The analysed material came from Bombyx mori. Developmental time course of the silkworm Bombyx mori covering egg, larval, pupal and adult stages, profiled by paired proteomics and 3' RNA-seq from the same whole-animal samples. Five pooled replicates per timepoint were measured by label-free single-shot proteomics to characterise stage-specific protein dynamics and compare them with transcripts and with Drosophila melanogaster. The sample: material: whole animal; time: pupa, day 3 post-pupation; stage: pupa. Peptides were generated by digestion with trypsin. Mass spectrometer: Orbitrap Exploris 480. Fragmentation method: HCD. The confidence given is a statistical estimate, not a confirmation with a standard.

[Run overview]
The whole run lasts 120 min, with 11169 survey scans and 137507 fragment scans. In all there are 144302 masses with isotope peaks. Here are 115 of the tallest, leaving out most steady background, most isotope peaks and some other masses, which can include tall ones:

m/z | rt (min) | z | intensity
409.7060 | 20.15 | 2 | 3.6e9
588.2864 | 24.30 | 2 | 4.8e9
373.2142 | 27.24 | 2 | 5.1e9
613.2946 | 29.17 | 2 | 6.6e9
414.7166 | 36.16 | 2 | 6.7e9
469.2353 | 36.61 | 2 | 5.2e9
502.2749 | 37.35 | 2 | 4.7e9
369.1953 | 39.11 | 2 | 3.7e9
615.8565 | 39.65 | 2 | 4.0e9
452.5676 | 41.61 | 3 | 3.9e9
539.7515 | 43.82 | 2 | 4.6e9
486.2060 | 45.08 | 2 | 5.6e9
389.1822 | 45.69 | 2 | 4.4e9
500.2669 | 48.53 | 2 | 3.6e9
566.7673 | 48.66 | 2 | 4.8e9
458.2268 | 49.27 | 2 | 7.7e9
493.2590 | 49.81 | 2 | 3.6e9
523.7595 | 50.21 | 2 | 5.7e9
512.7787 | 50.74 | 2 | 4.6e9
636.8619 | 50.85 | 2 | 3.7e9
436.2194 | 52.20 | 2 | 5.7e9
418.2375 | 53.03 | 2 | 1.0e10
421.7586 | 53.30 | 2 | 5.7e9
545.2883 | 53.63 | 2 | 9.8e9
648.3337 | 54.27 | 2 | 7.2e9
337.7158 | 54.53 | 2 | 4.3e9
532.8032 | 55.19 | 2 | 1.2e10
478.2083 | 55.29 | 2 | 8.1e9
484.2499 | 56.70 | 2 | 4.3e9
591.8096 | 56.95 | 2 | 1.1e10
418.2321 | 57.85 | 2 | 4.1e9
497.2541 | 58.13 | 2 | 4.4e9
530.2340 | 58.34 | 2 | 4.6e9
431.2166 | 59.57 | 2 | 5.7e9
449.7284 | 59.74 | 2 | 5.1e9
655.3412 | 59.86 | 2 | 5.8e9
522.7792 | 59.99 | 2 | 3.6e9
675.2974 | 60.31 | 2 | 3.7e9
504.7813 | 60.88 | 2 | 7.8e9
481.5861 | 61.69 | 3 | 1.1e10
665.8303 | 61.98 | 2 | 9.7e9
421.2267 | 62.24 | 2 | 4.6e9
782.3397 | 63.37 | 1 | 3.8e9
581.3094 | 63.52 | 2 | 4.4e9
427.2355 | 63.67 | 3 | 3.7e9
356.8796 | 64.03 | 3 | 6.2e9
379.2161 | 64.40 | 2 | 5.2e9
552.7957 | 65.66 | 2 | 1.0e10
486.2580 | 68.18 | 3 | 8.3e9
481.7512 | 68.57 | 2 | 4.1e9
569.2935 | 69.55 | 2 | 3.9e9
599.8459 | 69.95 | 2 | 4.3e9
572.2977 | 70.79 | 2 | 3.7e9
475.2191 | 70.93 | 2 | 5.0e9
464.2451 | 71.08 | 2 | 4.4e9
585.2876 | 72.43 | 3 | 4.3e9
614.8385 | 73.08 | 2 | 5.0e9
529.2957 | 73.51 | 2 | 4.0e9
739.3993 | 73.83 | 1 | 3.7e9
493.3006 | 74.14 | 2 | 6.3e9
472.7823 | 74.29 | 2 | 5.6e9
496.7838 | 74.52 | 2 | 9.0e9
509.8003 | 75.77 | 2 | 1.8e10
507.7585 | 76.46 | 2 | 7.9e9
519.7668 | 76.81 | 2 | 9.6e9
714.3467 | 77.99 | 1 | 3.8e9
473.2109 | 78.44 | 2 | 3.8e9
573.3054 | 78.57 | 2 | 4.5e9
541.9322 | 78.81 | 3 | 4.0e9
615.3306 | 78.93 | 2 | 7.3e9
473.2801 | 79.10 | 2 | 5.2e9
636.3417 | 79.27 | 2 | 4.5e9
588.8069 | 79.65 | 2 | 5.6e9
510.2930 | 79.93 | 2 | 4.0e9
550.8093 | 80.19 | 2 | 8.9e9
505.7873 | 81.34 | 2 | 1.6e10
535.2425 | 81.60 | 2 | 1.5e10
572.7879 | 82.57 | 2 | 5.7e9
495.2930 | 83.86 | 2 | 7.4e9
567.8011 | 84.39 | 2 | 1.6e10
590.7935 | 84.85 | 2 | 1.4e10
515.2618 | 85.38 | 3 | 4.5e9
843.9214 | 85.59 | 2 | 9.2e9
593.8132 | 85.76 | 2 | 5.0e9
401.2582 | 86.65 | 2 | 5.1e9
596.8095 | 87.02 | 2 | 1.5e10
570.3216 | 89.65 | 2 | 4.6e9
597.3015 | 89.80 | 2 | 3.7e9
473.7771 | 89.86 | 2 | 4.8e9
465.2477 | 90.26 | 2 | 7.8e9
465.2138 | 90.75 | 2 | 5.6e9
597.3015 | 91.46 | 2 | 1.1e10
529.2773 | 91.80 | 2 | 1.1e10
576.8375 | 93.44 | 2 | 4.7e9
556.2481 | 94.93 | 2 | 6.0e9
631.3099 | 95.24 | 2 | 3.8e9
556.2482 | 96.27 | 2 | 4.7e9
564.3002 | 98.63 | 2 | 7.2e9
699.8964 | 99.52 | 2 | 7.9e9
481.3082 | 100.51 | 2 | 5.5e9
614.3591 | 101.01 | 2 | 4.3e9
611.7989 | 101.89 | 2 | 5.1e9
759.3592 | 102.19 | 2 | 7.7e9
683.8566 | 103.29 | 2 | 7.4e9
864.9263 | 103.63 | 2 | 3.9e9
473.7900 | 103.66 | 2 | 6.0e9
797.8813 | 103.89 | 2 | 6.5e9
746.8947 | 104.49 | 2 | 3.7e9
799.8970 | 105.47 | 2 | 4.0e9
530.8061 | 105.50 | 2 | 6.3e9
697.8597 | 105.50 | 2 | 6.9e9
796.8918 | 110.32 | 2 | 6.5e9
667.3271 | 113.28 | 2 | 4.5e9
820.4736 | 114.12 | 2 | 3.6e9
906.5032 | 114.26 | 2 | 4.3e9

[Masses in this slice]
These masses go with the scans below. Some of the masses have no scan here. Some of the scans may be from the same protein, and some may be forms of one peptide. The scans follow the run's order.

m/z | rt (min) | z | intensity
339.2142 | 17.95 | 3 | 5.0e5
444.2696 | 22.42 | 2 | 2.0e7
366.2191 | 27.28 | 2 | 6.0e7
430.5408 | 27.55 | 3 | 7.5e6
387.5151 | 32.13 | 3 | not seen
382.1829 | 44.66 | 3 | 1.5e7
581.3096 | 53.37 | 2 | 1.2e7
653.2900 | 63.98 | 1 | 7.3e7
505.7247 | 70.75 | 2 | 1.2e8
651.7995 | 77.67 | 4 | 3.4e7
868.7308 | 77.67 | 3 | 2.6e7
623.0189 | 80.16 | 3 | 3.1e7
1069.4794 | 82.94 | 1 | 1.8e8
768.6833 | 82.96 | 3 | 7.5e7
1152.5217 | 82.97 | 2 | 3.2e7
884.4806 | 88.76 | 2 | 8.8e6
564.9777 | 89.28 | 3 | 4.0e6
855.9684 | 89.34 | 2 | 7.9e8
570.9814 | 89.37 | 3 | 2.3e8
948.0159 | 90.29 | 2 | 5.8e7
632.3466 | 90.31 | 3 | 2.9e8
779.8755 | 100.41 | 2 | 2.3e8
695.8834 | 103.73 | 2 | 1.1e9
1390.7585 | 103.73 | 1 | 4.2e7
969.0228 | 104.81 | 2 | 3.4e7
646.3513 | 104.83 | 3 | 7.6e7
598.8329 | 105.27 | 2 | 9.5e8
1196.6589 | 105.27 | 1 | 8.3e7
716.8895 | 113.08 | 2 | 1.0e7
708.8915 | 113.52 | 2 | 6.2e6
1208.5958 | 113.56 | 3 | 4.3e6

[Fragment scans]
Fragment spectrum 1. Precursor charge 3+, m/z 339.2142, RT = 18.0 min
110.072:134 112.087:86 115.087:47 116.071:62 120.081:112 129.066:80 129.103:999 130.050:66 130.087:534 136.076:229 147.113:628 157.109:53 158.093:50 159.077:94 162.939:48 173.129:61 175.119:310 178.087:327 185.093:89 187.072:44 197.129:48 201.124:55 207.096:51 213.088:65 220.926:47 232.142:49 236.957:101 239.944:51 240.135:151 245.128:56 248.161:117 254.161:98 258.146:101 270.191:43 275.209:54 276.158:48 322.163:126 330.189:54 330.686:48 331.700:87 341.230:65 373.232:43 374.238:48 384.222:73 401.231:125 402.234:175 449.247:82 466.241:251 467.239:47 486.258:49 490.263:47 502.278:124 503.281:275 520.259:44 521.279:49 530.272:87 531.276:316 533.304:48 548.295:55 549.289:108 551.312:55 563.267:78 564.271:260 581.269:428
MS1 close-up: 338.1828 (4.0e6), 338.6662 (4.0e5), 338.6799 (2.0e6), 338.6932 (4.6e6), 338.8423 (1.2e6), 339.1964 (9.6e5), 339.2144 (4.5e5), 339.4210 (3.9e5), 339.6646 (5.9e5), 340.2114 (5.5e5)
Peak identities: 112.087 is immonium R-NH3; 129.103 is y1-H2O; 130.087 is y1-NH3; 147.113 is y1; 270.191 is b2; 275.209 is y2; 341.230 is b3
Top candidate: RIATAVEKK
How sure: 0.40
Protein: Enolase (100037426, A1YQ87), if the peptide is right

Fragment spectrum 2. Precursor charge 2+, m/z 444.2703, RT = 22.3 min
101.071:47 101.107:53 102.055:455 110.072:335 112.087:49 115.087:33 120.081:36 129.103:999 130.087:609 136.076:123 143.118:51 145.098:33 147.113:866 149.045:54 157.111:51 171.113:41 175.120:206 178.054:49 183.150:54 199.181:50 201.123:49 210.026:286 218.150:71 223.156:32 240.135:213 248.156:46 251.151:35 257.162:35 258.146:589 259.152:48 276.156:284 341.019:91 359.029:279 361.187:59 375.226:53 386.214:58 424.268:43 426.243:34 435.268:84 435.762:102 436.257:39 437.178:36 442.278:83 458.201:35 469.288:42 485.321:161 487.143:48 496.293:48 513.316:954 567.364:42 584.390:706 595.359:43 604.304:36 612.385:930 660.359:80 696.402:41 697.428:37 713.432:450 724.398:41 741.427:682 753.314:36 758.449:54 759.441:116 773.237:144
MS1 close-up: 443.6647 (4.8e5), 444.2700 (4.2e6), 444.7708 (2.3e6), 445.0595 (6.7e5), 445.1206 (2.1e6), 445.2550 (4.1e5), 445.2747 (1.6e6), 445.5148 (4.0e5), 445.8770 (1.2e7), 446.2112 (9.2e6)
Peak identities: 101.107 is immonium K; 102.055 is immonium E; 112.087 is immonium R-NH3; 129.103 is y1-H2O; 130.087 is y1-NH3; 143.118 is internal AV-CO; 147.113 is y1; 171.113 is internal AV; 248.156 is b5-H2O++; 257.162 is b5++; 258.146 is y2-H2O; 276.156 is y2; 375.226 is y3; 424.268 is b4-H2O; 435.268 is precursor-H2O++; 442.278 is b4; 485.321 is a5; 496.293 is b5-NH3; 513.316 is b5; 584.390 is a6; 595.359 is b6-NH3; 612.385 is b6; 713.432 is a7; 724.398 is b7-NH3; 741.427 is b7
Top candidate: RIATAVEK
How sure: 0.99
Protein: Enolase (100037426, A1YQ87)

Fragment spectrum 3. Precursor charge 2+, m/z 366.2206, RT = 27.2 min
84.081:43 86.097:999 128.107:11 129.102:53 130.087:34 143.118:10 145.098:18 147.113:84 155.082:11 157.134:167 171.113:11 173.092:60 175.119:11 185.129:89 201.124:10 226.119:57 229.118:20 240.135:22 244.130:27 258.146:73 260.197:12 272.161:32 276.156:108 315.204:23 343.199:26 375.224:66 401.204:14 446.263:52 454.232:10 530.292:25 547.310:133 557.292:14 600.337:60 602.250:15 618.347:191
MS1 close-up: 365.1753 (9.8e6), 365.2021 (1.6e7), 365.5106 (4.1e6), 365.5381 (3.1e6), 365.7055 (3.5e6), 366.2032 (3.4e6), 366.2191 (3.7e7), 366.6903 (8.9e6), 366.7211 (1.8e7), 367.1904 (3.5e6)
Relative to scan 2, this peptide measures about 156.10 Da lighter. Shared peaks include scan 2's y1, y2 and y3.
Peak identities: 84.081 is immonium K-NH3; 86.097 is immonium L/I; 129.102 is y1-H2O; 130.087 is y1-NH3; 143.118 is internal AV-CO; 145.098 is internal AT-CO; 147.113 is y1; 155.082 is internal AT-H2O; 157.134 is a2; 171.113 is internal AV; 173.092 is internal AT; 185.129 is b2; 201.124 is internal VE-CO; 226.119 is internal ATA-H2O; 229.118 is internal VE; 244.130 is internal ATA; 258.146 is y2-H2O; 272.161 is internal TAV; 276.156 is y2; 343.199 is internal ATAV; 375.224 is y3; 401.204 is internal TAVE; 446.263 is y4; 547.310 is y5; 600.337 is y6-H2O; 618.347 is y6
Top candidate: IATAVEK
How sure: 0.99
Protein: Enolase (100037426, A1YQ87)

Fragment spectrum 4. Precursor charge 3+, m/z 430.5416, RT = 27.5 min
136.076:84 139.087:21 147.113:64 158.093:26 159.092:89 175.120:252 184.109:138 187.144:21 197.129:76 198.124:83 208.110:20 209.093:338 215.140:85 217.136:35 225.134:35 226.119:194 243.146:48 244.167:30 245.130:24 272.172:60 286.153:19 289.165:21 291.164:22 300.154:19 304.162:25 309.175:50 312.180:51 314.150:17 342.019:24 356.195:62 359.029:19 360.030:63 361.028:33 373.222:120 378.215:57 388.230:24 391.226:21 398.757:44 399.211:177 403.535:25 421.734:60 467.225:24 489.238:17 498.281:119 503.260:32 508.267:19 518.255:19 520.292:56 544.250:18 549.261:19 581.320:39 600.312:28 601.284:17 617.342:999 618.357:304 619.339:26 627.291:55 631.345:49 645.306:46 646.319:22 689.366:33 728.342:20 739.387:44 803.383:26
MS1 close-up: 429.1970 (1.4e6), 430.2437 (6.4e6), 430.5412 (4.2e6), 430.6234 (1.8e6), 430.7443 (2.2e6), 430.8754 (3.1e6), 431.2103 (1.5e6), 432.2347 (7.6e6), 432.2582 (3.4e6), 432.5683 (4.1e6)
Peak identities: 158.093 is y1-NH3; 159.092 is immonium W; 175.120 is y1; 226.119 is b2-H2O; 312.180 is y2; 314.150 is b6-H2O++; 399.211 is y3; 498.281 is y4; 544.250 is b5; 581.320 is y5-CH4SO; 627.291 is b6-H2O; 645.306 is b6; 728.342 is y6-H2O; 739.387 is y7-CH4SO; 803.383 is y7
Top candidate: KN[Deamidated]GWGTM[Oxidation]VSHR
How sure: 0.30
Protein: Enolase (100037426, A1YQ87), if the peptide is right

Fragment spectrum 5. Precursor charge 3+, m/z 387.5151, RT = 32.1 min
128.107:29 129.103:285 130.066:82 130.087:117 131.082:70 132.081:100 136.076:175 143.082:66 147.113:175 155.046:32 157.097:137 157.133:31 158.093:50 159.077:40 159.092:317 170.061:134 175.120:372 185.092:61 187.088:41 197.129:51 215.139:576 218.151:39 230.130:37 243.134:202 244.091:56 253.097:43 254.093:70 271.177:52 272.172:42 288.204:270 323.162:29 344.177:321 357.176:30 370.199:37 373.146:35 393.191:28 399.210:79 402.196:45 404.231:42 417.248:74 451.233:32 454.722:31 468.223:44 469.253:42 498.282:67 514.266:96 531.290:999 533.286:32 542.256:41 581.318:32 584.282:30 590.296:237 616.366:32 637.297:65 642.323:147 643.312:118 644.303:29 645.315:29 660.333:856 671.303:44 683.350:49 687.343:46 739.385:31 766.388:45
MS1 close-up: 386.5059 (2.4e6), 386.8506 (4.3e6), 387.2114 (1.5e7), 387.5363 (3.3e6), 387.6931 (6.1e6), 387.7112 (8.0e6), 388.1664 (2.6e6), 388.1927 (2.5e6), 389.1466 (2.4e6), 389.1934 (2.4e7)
Peak identities: 155.046 is b2-NH3; 158.093 is y1-NH3; 159.092 is immonium W; 175.120 is y1; 323.162 is y5++; 370.199 is y7-CH4SO++; 393.191 is y7-H2O++; 399.210 is y3; 402.196 is y7++; 498.282 is y4; 581.318 is y5-CH4SO; 645.315 is y5; 739.385 is y7-CH4SO
Top candidate: NGWGTM[Oxidation]VSHR
How sure: 0.90
Protein: Enolase (100037426, A1YQ87)

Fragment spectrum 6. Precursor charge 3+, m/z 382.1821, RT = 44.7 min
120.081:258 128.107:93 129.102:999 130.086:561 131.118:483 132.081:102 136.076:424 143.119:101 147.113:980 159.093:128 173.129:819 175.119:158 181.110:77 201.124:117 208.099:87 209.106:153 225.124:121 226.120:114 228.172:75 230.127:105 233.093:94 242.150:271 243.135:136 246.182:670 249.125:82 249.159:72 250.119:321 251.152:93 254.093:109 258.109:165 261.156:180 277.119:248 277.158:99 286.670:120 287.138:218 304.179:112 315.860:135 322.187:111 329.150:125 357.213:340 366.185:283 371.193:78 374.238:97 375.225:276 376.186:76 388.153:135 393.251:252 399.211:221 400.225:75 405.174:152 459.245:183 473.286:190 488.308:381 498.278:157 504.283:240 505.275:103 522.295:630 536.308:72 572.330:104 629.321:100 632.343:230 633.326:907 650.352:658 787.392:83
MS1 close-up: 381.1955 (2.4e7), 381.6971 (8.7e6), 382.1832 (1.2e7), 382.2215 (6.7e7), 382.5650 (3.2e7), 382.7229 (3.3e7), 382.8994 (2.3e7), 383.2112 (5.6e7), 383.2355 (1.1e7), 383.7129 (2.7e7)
Against scan 5, this peptide measures about 16.00 Da lighter. Recurring here: scan 5's y1, y3 and y4. Shifted by that mass: that scan's y5 to 629.321.
Peak identities: 159.093 is immonium W; 175.119 is y1; 399.211 is y3; 498.278 is y4; 629.321 is y5; 787.392 is y7
Top candidate: NGWGTMVSHR
How sure: 0.90
Protein: Enolase (100037426, A1YQ87)

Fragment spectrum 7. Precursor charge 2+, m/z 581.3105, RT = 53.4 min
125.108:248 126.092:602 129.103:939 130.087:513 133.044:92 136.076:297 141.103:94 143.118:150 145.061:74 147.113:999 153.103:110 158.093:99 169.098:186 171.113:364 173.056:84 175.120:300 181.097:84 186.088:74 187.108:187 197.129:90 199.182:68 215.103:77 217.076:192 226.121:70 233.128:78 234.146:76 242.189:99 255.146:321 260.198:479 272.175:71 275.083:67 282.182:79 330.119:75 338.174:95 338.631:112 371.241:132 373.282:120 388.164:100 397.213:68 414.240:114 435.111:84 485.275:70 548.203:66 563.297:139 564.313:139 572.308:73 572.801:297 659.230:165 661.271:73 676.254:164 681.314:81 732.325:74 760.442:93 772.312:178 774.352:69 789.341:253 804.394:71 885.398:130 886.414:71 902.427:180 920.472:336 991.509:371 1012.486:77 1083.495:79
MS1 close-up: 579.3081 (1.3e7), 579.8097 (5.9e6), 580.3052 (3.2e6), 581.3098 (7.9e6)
Peak identities: 129.103 is y1-H2O; 130.087 is y1-NH3; 133.044 is immonium C(cam); 143.118 is a1; 147.113 is y1; 171.113 is b1; 242.189 is y2-H2O; 260.198 is y2; 275.083 is internal C[Carbamidomethyl]N; 330.119 is b5-NH3++; 338.631 is b5++; 373.282 is y3; 388.164 is internal NC[Carbamidomethyl]L; 435.111 is internal C[Carbamidomethyl]NC[Carbamidomethyl]; 572.308 is precursor-H2O++; 572.801 is precursor-NH3++; 659.230 is b5-NH3; 676.254 is b5; 760.442 is y6; 772.312 is b6-NH3; 789.341 is b6; 885.398 is b7-NH3; 902.427 is b7; 920.472 is y7; 991.509 is y8
Top candidate: [Acetyl]-KAC[Carbamidomethyl]NC[Carbamidomethyl]LLLK
How sure: 0.90
Protein: Enolase (100037426, A1YQ87)

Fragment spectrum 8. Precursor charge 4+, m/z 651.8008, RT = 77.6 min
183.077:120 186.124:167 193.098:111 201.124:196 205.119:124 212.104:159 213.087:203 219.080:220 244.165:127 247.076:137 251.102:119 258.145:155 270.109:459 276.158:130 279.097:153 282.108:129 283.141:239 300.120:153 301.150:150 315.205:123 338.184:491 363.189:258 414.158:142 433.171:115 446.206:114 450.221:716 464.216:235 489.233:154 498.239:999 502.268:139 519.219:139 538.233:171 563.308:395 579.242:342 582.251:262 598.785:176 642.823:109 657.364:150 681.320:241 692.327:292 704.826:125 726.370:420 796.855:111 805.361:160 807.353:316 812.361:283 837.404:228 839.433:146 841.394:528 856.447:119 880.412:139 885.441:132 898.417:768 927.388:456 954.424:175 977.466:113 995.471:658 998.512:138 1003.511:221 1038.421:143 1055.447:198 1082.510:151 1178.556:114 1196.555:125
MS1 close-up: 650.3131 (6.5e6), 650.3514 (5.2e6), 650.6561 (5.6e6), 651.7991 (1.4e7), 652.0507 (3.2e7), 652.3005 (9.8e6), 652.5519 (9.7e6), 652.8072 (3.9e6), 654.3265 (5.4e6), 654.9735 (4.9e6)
Peak identities: 186.124 is internal GK; 201.124 is internal LS; 212.104 is internal NP; 213.087 is internal PD; 251.102 is internal YD-CO; 258.145 is y2-H2O; 270.109 is internal PGD; 276.158 is y2; 279.097 is internal YD; 282.108 is internal PDS-H2O; 283.141 is b3-H2O; 300.120 is internal PDS; 301.150 is b3; 363.189 is y3; 433.171 is internal PGDY; 446.206 is b4-H2O; 450.221 is y4; 464.216 is b4; 489.233 is y9-H2O++; 498.239 is y9++; 563.308 is y5; 579.242 is b5; 598.785 is b10++; 692.327 is b6; 704.826 is b12++; 726.370 is y6; 796.855 is b14-NH3++; 805.361 is b14++; 807.353 is b7; 841.394 is y7; 880.412 is y8-H2O; 898.417 is y8; 954.424 is b8; 977.466 is y9-H2O; 995.471 is y9; 1082.510 is b9; 1178.556 is b10-H2O; 1196.555 is b10
Top candidate: DGKYDLDFKNPDSNPGDYLSSEK
How sure: 0.99
Protein: Enolase (100037426, A1YQ87)

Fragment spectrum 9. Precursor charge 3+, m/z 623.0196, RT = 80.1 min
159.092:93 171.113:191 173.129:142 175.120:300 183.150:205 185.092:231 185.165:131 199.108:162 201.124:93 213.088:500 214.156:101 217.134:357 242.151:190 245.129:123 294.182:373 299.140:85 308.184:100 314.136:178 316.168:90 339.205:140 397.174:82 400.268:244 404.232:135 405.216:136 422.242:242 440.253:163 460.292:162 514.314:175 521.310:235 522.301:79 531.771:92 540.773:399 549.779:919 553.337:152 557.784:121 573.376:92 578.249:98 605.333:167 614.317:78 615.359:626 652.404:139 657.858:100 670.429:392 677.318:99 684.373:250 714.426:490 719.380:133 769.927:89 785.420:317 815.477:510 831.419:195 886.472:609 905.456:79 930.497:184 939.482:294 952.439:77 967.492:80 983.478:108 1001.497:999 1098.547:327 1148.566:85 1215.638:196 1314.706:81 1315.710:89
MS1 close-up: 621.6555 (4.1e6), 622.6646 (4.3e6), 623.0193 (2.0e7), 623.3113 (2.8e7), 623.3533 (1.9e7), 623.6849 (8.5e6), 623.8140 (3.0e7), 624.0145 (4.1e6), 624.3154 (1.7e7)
Peak identities: 171.113 is a2; 175.120 is y1; 199.108 is b2; 294.182 is b3-H2O; 308.184 is y5++; 339.205 is internal PIQ; 400.268 is y3; 422.242 is b4-H2O; 440.253 is b4; 514.314 is y4; 522.301 is y9++; 553.337 is b5; 615.359 is y5; 652.404 is b6; 657.858 is y12++; 714.426 is y6; 815.477 is y7; 939.482 is b9; 1215.638 is y11; 1314.706 is y12; 1315.710 is y12 isotope
Top candidate: TPIQIVGDDLTVTNPKR
How sure: 0.90
Protein: Enolase (100037426, A1YQ87)
Probable co-eluting peptide: FPDTTYVQFK (2+, m/z 623.31): 245.129 is b2; 521.310 is y4; 684.373 is y5; 785.420 is y6; 886.472 is y7; 952.439 is b8; 1001.497 is y8; 1098.547 is y9

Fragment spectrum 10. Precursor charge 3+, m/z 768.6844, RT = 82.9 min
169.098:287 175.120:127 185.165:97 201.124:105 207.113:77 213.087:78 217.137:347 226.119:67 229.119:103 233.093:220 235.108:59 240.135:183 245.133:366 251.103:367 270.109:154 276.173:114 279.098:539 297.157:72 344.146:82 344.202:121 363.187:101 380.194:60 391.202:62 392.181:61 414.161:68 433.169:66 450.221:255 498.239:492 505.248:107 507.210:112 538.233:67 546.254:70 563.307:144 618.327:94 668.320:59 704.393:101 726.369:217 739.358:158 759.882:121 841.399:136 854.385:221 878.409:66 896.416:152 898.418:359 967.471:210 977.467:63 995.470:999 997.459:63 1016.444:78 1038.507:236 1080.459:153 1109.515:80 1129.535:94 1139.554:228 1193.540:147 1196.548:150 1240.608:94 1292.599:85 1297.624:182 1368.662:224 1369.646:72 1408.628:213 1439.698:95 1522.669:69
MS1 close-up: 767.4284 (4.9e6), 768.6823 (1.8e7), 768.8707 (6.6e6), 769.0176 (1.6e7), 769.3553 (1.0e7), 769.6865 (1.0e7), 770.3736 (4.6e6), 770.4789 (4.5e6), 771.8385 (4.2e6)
Compared with scan 8, the neutral mass is about 300.14 Da lighter. Recurring here: scan 8's y3, y4, y5, y6, y7, y8, y9 and y9++. Shifted by that mass: scan 8's b5 to 279.098 (b2 here), b6 to 392.181 (b3 here), b7 to 507.210 (b4 here), b10 to 896.416 (b7 here).
Peak identities: 201.124 is internal LS; 213.087 is internal PD; 229.119 is internal DL; 251.103 is a2; 270.109 is internal PGD; 276.173 is internal FK; 279.098 is b2; 344.146 is internal DLD; 363.187 is y3; 392.181 is b3; 414.161 is internal NPDS; 450.221 is y4; 498.239 is y9++; 507.210 is b4; 546.254 is y10-H2O++; 563.307 is y5; 726.369 is y6; 841.399 is y7; 878.409 is b7-H2O; 896.416 is b7; 898.418 is y8; 977.467 is y9-H2O; 995.470 is y9; 1109.515 is y10; 1196.548 is y11; 1408.628 is y13; 1522.669 is y14
Top candidate: YDLDFKNPDSNPGDYLSSEK
How sure: 0.99
Protein: Enolase (100037426, A1YQ87)

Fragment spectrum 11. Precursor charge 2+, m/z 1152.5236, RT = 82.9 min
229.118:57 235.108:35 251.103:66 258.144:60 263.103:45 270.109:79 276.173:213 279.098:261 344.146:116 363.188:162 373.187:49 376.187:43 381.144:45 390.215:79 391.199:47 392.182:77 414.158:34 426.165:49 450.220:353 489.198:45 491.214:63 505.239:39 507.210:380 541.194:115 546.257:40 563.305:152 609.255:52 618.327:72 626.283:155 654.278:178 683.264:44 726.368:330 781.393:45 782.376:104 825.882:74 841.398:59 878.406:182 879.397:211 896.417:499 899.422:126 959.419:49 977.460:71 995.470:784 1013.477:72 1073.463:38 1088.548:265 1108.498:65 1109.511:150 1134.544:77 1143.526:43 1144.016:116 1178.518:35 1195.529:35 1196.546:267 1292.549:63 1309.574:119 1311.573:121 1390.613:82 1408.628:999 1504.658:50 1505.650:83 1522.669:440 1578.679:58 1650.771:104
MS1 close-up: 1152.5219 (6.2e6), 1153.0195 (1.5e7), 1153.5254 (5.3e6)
The same neutral mass as scan 10, at another charge and at about the same time. The peaks in common include that scan's y5, y6, y7, y9, y10, y11, y13 and y14.
Peak identities: 229.118 is internal DL; 235.108 is internal DF-CO; 251.103 is a2; 258.144 is y2-H2O; 263.103 is internal DF; 270.109 is internal PGD; 276.173 is internal FK; 279.098 is b2; 344.146 is internal DLD; 363.188 is y3; 376.187 is internal LDF; 390.215 is internal FKN; 391.199 is internal DFK; 392.182 is b3; 450.220 is y4; 489.198 is b4-H2O; 491.214 is internal DLDF; 505.239 is internal DFKN; 507.210 is b4; 546.257 is y10-H2O++; 563.305 is y5; 626.283 is a5; 654.278 is b5; 726.368 is y6; 782.376 is b6; 825.882 is y15++; 841.398 is y7; 878.406 is b7-H2O; 879.397 is b7-NH3; 896.417 is b7; 899.422 is y16++; 977.460 is y9-H2O; 995.470 is y9; 1013.477 is y18++; 1108.498 is b9; 1109.511 is y10; 1143.526 is precursor-H2O++; 1144.016 is precursor-NH3++; 1195.529 is b10; 1196.546 is y11; 1292.549 is b11-NH3; 1309.574 is b11; 1311.573 is y12; 1390.613 is y13-H2O; 1408.628 is y13; 1504.658 is y14-H2O; 1505.650 is y14-NH3; 1522.669 is y14; 1578.679 is b14; 1650.771 is y15
Top candidate: YDLDFKNPDSNPGDYLSSEK
How sure: 0.99
Protein: Enolase (100037426, A1YQ87)

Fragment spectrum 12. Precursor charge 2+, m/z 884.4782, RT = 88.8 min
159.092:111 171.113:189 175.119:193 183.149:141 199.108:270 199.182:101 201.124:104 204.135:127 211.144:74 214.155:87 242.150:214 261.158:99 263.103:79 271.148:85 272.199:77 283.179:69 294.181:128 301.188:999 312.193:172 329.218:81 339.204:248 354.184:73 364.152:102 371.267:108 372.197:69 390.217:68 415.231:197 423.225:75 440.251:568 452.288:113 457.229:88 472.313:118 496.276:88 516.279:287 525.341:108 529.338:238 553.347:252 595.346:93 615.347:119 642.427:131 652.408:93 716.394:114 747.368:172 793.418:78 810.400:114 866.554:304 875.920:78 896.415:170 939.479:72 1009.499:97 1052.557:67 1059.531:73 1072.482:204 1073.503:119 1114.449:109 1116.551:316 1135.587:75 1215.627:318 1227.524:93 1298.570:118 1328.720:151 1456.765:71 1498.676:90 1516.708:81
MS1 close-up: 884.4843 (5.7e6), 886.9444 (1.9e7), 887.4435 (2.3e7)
Peak identities: nothing assigned
Top candidate: none found

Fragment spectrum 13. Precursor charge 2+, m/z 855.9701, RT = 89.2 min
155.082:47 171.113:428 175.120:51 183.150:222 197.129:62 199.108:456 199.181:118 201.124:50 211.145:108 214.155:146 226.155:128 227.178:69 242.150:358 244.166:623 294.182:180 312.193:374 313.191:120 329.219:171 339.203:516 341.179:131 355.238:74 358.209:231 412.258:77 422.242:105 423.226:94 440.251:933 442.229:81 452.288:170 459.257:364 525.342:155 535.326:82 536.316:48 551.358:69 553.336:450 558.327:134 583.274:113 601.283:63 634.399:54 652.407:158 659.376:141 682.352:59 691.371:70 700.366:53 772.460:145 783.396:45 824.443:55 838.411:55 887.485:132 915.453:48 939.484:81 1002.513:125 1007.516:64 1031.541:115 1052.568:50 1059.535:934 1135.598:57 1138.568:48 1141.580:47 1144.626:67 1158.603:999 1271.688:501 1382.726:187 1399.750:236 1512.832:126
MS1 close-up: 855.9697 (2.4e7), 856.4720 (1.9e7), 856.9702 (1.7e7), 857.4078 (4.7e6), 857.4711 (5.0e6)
Relative to scan 9, this peptide measures about 156.11 Da lighter. Recurring here: that scan's b2, b4, b5, b6 and b9. Moved by the same mass: scan 9's y4 to 358.209 (y3 here), y5 to 459.257 (y4 here), y6 to 558.327 (y5 here), y7 to 659.376 (y6 here), y11 to 1059.535 (y10 here).
Peak identities: 171.113 is a2; 183.150 is internal PI-CO; 199.108 is b2; 201.124 is internal TV; 211.145 is internal PI; 214.155 is internal IQ-CO; 226.155 is y2-H2O; 242.150 is internal IQ; 244.166 is y2; 294.182 is b3-H2O; 312.193 is b3; 339.203 is internal PIQ; 341.179 is y3-NH3; 355.238 is internal IQI; 358.209 is y3; 412.258 is a4; 422.242 is b4-H2O; 423.226 is b4-NH3; 440.251 is b4; 442.229 is y4-NH3; 452.288 is internal PIQI; 459.257 is y4; 525.342 is a5; 535.326 is b5-H2O; 551.358 is internal PIQIV; 553.336 is b5; 558.327 is y5; 634.399 is b6-H2O; 652.407 is b6; 659.376 is y6; 691.371 is y13-H2O++; 772.460 is y7; 887.485 is y8; 939.484 is b9; 1002.513 is y9; 1052.568 is b10; 1059.535 is y10; 1135.598 is b11-H2O; 1141.580 is y11-NH3; 1158.603 is y11; 1271.688 is y12; 1382.726 is y13-NH3; 1399.750 is y13; 1512.832 is y14
Top candidate: TPIQIVGDDLTVTNPK
How sure: 0.99
Protein: Enolase (100037426, A1YQ87)

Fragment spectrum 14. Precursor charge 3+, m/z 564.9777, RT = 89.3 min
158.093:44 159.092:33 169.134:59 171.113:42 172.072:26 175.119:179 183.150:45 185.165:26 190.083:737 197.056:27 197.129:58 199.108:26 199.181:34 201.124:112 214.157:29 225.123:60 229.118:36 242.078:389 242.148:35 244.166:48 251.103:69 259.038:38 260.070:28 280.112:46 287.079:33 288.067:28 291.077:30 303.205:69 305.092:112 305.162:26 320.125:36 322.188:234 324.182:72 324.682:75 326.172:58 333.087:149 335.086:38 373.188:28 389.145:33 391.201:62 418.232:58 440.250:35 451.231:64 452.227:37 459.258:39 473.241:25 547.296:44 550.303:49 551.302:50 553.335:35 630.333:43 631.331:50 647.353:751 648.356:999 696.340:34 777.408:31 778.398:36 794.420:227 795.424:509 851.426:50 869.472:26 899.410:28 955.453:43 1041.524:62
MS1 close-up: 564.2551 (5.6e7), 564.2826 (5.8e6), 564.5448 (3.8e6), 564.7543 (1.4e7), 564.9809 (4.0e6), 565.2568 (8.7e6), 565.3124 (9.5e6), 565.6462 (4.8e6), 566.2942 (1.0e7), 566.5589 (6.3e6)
Peak identities: nothing assigned
Top candidate: not identified

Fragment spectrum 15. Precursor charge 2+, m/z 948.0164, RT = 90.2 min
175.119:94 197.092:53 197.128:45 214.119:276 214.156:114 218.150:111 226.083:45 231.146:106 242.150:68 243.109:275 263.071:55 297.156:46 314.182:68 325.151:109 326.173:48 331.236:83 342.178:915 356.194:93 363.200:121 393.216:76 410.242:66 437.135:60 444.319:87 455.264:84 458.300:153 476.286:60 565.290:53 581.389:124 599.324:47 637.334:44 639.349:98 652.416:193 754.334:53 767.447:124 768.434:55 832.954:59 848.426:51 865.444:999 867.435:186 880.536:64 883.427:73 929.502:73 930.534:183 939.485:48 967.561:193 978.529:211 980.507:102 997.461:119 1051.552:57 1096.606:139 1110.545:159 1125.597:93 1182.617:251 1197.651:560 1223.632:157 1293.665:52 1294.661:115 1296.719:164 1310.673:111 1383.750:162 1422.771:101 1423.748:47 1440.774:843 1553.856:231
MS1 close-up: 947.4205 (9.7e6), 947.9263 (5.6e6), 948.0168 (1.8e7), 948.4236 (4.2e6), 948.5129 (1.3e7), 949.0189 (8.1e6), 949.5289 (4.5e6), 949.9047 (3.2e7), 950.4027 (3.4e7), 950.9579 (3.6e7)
Peak identities: 197.092 is b2-NH3; 214.119 is b2; 214.156 is internal QI-CO; 218.150 is y2; 242.150 is internal QI; 243.109 is internal NQ; 314.182 is a3; 325.151 is b3-NH3; 331.236 is y3; 342.178 is b3; 356.194 is internal NQI; 444.319 is y4; 455.264 is b4; 652.416 is y6; 767.447 is y7; 768.434 is y15-H2O++; 832.954 is y16-NH3++; 880.536 is y8; 967.561 is y9; 1096.606 is y10; 1197.651 is y11; 1296.719 is y12; 1383.750 is y13; 1422.771 is y14-H2O; 1423.748 is y14-NH3; 1440.774 is y14; 1553.856 is y15
Top candidate: VNQIGSVTESIDAHLLAK
How sure: 0.99
Protein: Enolase (100037426, A1YQ87)
Probable co-eluting peptide: SSM[Oxidation]DM[Oxidation]QGFIPEYLSTR (2+, m/z 947.42): 175.119 is y1; 363.200 is y3; 437.135 is b4; 476.286 is y4; 639.349 is y5; 865.444 is y7; 978.529 is y8; 1125.597 is y9; 1182.617 is y10; 1310.673 is y11

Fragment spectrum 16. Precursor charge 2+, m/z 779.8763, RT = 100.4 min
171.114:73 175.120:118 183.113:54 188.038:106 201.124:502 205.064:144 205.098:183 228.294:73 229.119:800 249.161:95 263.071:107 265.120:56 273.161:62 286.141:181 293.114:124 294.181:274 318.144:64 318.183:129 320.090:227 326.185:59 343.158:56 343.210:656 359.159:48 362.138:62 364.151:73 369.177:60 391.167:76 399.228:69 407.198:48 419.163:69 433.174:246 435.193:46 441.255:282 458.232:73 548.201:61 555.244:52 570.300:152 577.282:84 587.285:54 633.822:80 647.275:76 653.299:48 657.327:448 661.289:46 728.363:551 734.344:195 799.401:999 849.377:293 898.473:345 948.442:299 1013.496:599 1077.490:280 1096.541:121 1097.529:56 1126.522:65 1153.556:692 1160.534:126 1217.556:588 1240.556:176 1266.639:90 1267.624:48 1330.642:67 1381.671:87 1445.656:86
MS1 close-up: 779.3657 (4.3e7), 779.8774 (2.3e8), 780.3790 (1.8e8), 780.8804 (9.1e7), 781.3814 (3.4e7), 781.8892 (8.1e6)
Peak identities: 171.114 is internal IG; 201.124 is a2; 205.064 is internal GM[Oxidation]; 229.119 is b2; 263.071 is internal M[Oxidation]D; 286.141 is internal DIG; 294.181 is y2; 320.090 is internal GM[Oxidation]D; 359.159 is internal AASE; 362.138 is internal M[Oxidation]DV; 364.151 is internal SEF; 399.228 is b4; 419.163 is internal GM[Oxidation]DV; 433.174 is internal DIGM[Oxidation]; 441.255 is y3; 570.300 is y4; 657.327 is y5; 661.289 is b6; 728.363 is y6; 799.401 is y7; 898.473 is y8; 1013.496 is y9; 1096.541 is y10-CH4SO; 1153.556 is y11-CH4SO; 1160.534 is y10; 1217.556 is y11; 1266.639 is y12-CH4SO; 1330.642 is y12; 1381.671 is y13-CH4SO; 1445.656 is y13
Top candidate: IDIGM[Oxidation]DVAASEFFK
How sure: 0.99
Protein: Enolase (100037426, A1YQ87)
Probable co-eluting peptide: FGLYEVDFEDPAR (2+, m/z 779.37): 175.120 is y1; 205.098 is b2; 318.183 is b3; 343.210 is y3; 849.377 is y7; 948.442 is y8; 1077.490 is y9; 1240.556 is y10

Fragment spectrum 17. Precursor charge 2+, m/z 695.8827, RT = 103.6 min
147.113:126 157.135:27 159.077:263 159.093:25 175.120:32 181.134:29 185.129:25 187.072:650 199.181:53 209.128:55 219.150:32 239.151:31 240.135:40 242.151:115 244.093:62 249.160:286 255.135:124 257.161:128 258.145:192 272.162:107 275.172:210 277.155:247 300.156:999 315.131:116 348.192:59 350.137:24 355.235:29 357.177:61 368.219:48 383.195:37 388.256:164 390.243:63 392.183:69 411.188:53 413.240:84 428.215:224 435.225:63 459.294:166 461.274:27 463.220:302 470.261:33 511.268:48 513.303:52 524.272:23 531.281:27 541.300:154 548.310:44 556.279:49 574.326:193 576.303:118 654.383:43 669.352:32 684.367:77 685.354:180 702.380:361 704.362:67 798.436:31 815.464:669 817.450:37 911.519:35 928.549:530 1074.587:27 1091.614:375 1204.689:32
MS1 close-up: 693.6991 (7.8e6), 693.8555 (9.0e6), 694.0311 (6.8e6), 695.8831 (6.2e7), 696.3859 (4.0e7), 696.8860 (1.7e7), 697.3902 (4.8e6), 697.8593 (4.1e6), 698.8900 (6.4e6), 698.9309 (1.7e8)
Peak identities: 147.113 is y1; 157.135 is internal AL-CO; 159.077 is a2; 185.129 is internal AL; 187.072 is b2; 242.151 is internal IQ; 244.093 is internal QD; 249.160 is internal LY-CO; 257.161 is y2-H2O; 258.145 is y2-NH3; 272.162 is a3; 275.172 is y2; 277.155 is internal LY; 300.156 is b3; 315.131 is internal QDA; 348.192 is internal ALY; 355.235 is internal LIQ; 357.177 is internal IQD; 388.256 is y3; 428.215 is internal IQDA; 435.225 is a4; 459.294 is y4; 461.274 is internal ALYL; 463.220 is b4; 470.261 is internal LIQD; 548.310 is a5; 574.326 is y5; 576.303 is b5; 684.367 is y6-H2O; 685.354 is y6-NH3; 702.380 is y6; 798.436 is y7-NH3; 815.464 is y7; 817.450 is b7; 911.519 is y8-NH3; 928.549 is y8; 1074.587 is y9-NH3; 1091.614 is y9; 1204.689 is y10
Top candidate: DALYLIQDAIQK
How sure: 0.99
Protein: Enolase (100037426, A1YQ87)

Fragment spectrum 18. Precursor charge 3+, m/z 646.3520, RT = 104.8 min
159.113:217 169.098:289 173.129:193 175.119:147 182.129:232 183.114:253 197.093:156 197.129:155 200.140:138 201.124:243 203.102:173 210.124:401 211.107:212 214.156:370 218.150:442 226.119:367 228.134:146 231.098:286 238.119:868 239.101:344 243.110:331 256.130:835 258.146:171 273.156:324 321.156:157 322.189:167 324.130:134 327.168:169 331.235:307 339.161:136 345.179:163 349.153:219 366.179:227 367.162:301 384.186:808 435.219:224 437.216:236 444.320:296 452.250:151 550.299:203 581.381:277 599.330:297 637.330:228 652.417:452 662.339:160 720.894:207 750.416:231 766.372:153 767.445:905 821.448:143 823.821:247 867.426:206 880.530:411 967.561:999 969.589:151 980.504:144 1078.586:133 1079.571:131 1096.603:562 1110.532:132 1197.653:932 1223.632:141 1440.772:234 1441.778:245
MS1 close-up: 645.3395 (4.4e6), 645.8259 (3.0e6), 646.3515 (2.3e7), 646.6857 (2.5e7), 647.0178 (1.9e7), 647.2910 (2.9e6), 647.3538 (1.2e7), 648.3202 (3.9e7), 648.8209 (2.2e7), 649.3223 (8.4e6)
Relative to scan 15, the neutral mass is about 42.02 Da heavier. The peaks in common include scan 15's y4, y6, y7, y8, y9, y10, y11 and y14. Shifted by that mass: scan 15's b2 to 256.130, b3 to 384.186.
Peak identities: 200.140 is y2-H2O; 201.124 is y2-NH3; 203.102 is internal TE-CO; 218.150 is y2; 228.134 is a2; 231.098 is internal TE; 238.119 is b2-H2O; 239.101 is b2-NH3; 243.110 is internal NQ; 256.130 is b2; 258.146 is internal IGS; 322.189 is internal AHL; 324.130 is internal DAH; 331.235 is y3; 345.179 is internal GSVT; 366.179 is b3-H2O; 367.162 is b3-NH3; 384.186 is b3; 437.216 is internal IDAH; 444.320 is y4; 581.381 is y5; 599.330 is y11++; 652.417 is y6; 720.894 is y14++; 750.416 is y7-NH3; 767.445 is y7; 880.530 is y8; 967.561 is y9; 1078.586 is y10-H2O; 1079.571 is y10-NH3; 1096.603 is y10; 1197.653 is y11; 1440.772 is y14; 1441.778 is y14 isotope
Top candidate: [Acetyl]-VNQIGSVTESIDAHLLAK
How sure: 0.50
Protein: Enolase (100037426, A1YQ87), if the peptide is right

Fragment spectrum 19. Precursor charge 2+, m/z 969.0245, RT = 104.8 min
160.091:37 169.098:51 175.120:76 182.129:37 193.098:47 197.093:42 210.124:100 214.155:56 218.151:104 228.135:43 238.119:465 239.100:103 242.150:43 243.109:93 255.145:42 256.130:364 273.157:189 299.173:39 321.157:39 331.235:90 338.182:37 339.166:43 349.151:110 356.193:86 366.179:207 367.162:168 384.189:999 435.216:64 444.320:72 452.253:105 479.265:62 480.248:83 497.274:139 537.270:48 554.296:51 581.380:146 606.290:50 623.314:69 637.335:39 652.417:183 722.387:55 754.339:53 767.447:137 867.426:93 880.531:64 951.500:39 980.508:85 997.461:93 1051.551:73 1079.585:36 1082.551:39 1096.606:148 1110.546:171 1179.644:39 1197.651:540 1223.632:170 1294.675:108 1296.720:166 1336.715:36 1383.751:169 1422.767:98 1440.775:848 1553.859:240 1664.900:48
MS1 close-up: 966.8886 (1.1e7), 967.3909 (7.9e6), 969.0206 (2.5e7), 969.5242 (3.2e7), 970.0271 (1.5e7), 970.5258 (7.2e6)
Peak identities: nothing assigned
Top candidate: none found

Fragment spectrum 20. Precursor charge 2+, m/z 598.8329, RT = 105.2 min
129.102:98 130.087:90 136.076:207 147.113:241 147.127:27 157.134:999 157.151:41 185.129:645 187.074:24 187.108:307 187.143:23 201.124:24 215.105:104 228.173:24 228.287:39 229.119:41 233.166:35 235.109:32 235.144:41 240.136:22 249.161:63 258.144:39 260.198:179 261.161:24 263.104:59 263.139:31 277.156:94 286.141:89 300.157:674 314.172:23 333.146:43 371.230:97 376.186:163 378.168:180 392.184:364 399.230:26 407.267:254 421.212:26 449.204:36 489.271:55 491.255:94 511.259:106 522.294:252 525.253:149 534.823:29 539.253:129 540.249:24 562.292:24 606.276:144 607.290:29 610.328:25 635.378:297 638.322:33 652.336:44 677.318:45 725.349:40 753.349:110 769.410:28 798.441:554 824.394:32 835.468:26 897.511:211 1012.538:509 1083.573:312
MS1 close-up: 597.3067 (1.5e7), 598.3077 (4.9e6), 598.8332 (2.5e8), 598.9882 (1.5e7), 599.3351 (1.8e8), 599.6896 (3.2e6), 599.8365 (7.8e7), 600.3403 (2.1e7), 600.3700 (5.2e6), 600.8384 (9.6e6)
Peak identities: 129.102 is y1-H2O; 130.087 is y1-NH3; 136.076 is immonium Y; 147.113 is y1; 157.134 is a2; 185.129 is b2; 187.074 is internal AD; 187.108 is internal DV-CO; 201.124 is internal LD-CO; 215.105 is internal DV; 229.119 is internal LD; 233.166 is internal FI-CO; 235.109 is internal DF-CO; 235.144 is internal VY-CO; 249.161 is internal YL-CO; 260.198 is y2; 261.161 is internal FI; 263.104 is internal DF; 263.139 is internal VY; 277.156 is internal YL; 286.141 is internal ADV; 300.157 is b3; 376.186 is internal LDF; 378.168 is internal DVY; 392.184 is internal YLD; 407.267 is y3; 449.204 is internal ADVY; 489.271 is internal LDFI; 491.255 is internal DVYL; 522.294 is y4; 539.253 is internal YLDF; 562.292 is b5; 635.378 is y5; 798.441 is y6; 897.511 is y7; 1012.538 is y8; 1083.573 is y9
Top candidate: LADVYLDFIK
How sure: 0.99
Protein: Enolase (100037426, A1YQ87)

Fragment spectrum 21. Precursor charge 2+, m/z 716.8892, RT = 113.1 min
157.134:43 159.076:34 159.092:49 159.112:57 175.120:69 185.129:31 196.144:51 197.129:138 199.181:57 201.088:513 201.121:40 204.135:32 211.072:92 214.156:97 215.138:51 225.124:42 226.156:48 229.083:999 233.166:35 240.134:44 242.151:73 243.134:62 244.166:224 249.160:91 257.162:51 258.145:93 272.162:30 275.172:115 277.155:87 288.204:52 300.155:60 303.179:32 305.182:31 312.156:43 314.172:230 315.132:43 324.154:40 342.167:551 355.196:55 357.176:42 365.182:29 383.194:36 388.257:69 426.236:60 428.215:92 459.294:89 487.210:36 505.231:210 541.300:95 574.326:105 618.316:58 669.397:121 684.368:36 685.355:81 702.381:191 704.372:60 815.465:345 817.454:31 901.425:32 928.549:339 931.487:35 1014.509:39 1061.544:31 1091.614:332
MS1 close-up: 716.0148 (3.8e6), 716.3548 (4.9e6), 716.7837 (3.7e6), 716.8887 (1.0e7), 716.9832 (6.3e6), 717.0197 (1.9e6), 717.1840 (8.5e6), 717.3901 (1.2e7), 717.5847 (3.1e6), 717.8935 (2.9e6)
Relative to scan 17, the neutral mass is about 42.01 Da heavier. The peaks in common include that scan's y2, y3, y4, y5, y6, y7, y8 and y9. Shifted by that mass: that scan's b2 to 229.083, b3 to 342.167, b4 to 505.231, b5 to 618.316.
Peak identities: 157.134 is internal AL-CO; 185.129 is internal AL; 201.088 is a2; 211.072 is b2-H2O; 214.156 is internal IQ-CO; 229.083 is b2; 242.151 is internal IQ; 249.160 is internal LY-CO; 257.162 is y2-H2O; 258.145 is y2-NH3; 275.172 is y2; 277.155 is internal LY; 300.155 is internal DAI; 314.172 is a3; 315.132 is internal QDA; 324.154 is b3-H2O; 342.167 is b3; 357.176 is internal IQD; 388.257 is y3; 428.215 is internal IQDA; 459.294 is y4; 505.231 is b4; 574.326 is y5; 618.316 is b5; 684.368 is y6-H2O; 685.355 is y6-NH3; 702.381 is y6; 815.465 is y7; 928.549 is y8; 1091.614 is y9
Top candidate: [Acetyl]-DALYLIQDAIQK
How sure: 0.85
Protein: Enolase (100037426, A1YQ87)

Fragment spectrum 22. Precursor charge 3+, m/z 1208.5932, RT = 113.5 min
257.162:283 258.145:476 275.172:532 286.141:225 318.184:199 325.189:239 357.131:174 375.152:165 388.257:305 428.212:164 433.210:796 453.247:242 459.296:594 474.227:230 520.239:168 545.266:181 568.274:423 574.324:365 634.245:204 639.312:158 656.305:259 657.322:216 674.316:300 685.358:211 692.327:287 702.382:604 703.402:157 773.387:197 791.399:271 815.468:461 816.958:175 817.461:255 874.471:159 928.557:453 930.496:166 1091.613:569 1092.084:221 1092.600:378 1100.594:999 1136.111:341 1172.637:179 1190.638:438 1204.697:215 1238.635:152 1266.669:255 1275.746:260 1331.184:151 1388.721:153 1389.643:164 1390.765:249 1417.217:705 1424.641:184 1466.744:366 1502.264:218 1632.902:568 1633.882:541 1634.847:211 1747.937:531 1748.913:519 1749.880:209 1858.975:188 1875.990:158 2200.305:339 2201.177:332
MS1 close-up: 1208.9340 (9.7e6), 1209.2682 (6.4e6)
Compared with scan 17, this peptide measures about 2233.01 Da heavier. The peaks in common include that scan's y3, y4, y5, y6, y7, y8, y9 and y10.
Peak identities: 257.162 is y2-H2O; 258.145 is y2-NH3; 275.172 is y2; 286.141 is internal GLD; 318.184 is b3; 325.189 is internal PNI; 375.152 is internal DSTA; 388.257 is y3; 433.210 is b4; 453.247 is internal PNIQ; 459.296 is y4; 520.239 is b5; 568.274 is internal PNIQN[Deamidated]; 574.324 is y5; 674.316 is b7-H2O; 685.358 is y6-NH3; 692.327 is b7; 702.382 is y6; 773.387 is b8-H2O; 791.399 is b8; 815.468 is y7; 816.958 is y14++; 817.461 is y14++ isotope; 874.471 is y15++; 928.557 is y8; 1091.613 is y9; 1092.084 is y19-NH3++; 1100.594 is y19++; 1136.111 is y20++; 1204.697 is y10; 1266.669 is y23++; 1275.746 is y11; 1331.184 is y24++; 1390.765 is y12; 1417.217 is y26++; 1424.641 is b15; 1466.744 is y27++; 1502.264 is y28++; 1632.902 is y14; 1747.937 is y15; 1858.975 is y16-NH3; 1875.990 is y16
Top candidate: FGLDSTAVGDEGGFAPNIQN[Deamidated]NKDALYLIQDAIQK
How sure: 0.80
Could also be: FGLDSTAVGDEGGFAPNIQNN[Deamidated]KDALYLIQDAIQK (0.10)
Same sequence; the site is what is uncertain.
Protein: Enolase (100037426, A1YQ87)

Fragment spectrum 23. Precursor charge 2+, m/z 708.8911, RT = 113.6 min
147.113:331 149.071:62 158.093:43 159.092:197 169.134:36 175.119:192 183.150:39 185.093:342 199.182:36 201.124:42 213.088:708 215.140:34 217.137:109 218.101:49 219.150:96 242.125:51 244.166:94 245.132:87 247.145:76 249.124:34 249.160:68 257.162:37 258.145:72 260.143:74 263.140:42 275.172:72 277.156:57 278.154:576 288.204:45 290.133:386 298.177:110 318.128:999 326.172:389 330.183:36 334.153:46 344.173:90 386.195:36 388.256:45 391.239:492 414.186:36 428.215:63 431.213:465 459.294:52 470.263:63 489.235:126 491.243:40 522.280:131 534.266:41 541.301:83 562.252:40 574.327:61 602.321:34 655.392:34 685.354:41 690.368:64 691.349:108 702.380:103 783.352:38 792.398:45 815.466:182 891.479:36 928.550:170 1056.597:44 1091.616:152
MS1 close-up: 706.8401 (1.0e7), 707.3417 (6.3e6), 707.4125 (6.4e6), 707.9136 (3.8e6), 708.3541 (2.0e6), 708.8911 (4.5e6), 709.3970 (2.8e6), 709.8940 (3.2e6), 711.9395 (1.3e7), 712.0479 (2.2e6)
Relative to scan 17, this peptide measures about 26.02 Da heavier. The peaks in common include that scan's y2, y3, y4, y5, y6, y7, y8 and y9. Shifted by that mass: that scan's b2 to 213.088, b3 to 326.172, b4 to 489.235, b5 to 602.321.
Peak identities: 147.113 is y1; 185.093 is a2; 213.088 is b2; 257.162 is y2-H2O; 258.145 is y2-NH3; 275.172 is y2; 298.177 is a3; 326.172 is b3; 388.256 is y3; 428.215 is internal IQDA; 459.294 is y4; 470.263 is internal LIQD; 489.235 is b4; 574.327 is y5; 602.321 is b5; 685.354 is y6-NH3; 702.380 is y6; 815.466 is y7; 928.550 is y8; 1091.616 is y9
Top candidate: [Delta:H(2)C(2)]-DALYLIQDAIQK
How sure: 0.85
Protein: Enolase (100037426, A1YQ87)

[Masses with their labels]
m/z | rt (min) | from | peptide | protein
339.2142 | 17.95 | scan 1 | RIATAVEKK (only a guess) | Enolase (A1YQ87), if the peptide is right
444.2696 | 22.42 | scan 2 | RIATAVEK | Enolase (A1YQ87)
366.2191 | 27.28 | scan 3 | IATAVEK | Enolase (A1YQ87)
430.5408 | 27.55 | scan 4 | KN[Deamidated]GWGTM[Oxidation]VSHR (only a guess) | Enolase (A1YQ87), if the peptide is right
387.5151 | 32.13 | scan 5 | NGWGTM[Oxidation]VSHR | Enolase (A1YQ87)
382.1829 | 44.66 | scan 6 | NGWGTMVSHR | Enolase (A1YQ87)
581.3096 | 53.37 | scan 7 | [Acetyl]-KAC[Carbamidomethyl]NC[Carbamidomethyl]LLLK | Enolase (A1YQ87)
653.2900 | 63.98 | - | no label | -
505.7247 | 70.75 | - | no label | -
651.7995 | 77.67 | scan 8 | DGKYDLDFKNPDSNPGDYLSSEK | Enolase (A1YQ87)
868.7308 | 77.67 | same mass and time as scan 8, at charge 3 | DGKYDLDFKNPDSNPGDYLSSEK | Enolase (A1YQ87)
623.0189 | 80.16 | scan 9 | TPIQIVGDDLTVTNPKR | Enolase (A1YQ87)
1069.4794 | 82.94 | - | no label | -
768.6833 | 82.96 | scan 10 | YDLDFKNPDSNPGDYLSSEK | Enolase (A1YQ87)
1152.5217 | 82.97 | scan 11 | YDLDFKNPDSNPGDYLSSEK | Enolase (A1YQ87)
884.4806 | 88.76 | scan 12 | no label | -
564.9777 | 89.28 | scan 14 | no label | -
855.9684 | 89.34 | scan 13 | TPIQIVGDDLTVTNPK | Enolase (A1YQ87)
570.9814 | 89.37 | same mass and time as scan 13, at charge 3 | TPIQIVGDDLTVTNPK | Enolase (A1YQ87)
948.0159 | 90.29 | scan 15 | VNQIGSVTESIDAHLLAK | Enolase (A1YQ87)
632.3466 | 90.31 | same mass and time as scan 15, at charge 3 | VNQIGSVTESIDAHLLAK | Enolase (A1YQ87)
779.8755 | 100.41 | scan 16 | IDIGM[Oxidation]DVAASEFFK | Enolase (A1YQ87)
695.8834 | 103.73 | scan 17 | DALYLIQDAIQK | Enolase (A1YQ87)
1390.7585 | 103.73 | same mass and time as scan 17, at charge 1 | DALYLIQDAIQK | Enolase (A1YQ87)
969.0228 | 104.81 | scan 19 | no label | -
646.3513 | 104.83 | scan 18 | [Acetyl]-VNQIGSVTESIDAHLLAK (uncertain) | Enolase (A1YQ87), if the peptide is right
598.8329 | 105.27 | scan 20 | LADVYLDFIK | Enolase (A1YQ87)
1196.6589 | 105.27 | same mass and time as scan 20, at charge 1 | LADVYLDFIK | Enolase (A1YQ87)
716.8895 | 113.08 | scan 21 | [Acetyl]-DALYLIQDAIQK | Enolase (A1YQ87)
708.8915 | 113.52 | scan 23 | [Delta:H(2)C(2)]-DALYLIQDAIQK | Enolase (A1YQ87)
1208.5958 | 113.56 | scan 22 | FGLDSTAVGDEGGFAPNIQN[Deamidated]NKDALYLIQDAIQK (site uncertain) | Enolase (A1YQ87)

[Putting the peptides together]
- Scans 2, 3, 5, 6, 7, 8, 9, 10, 11, 13, 15, 16, 17, 20, 21, 22 and 23: 13 peptides of Enolase (100037426, A1YQ87). These scans cover residues 200-233, 240-286, 312-362 and 364-373 of its 433 residues. Scans 1, 4 and 18 may belong here too.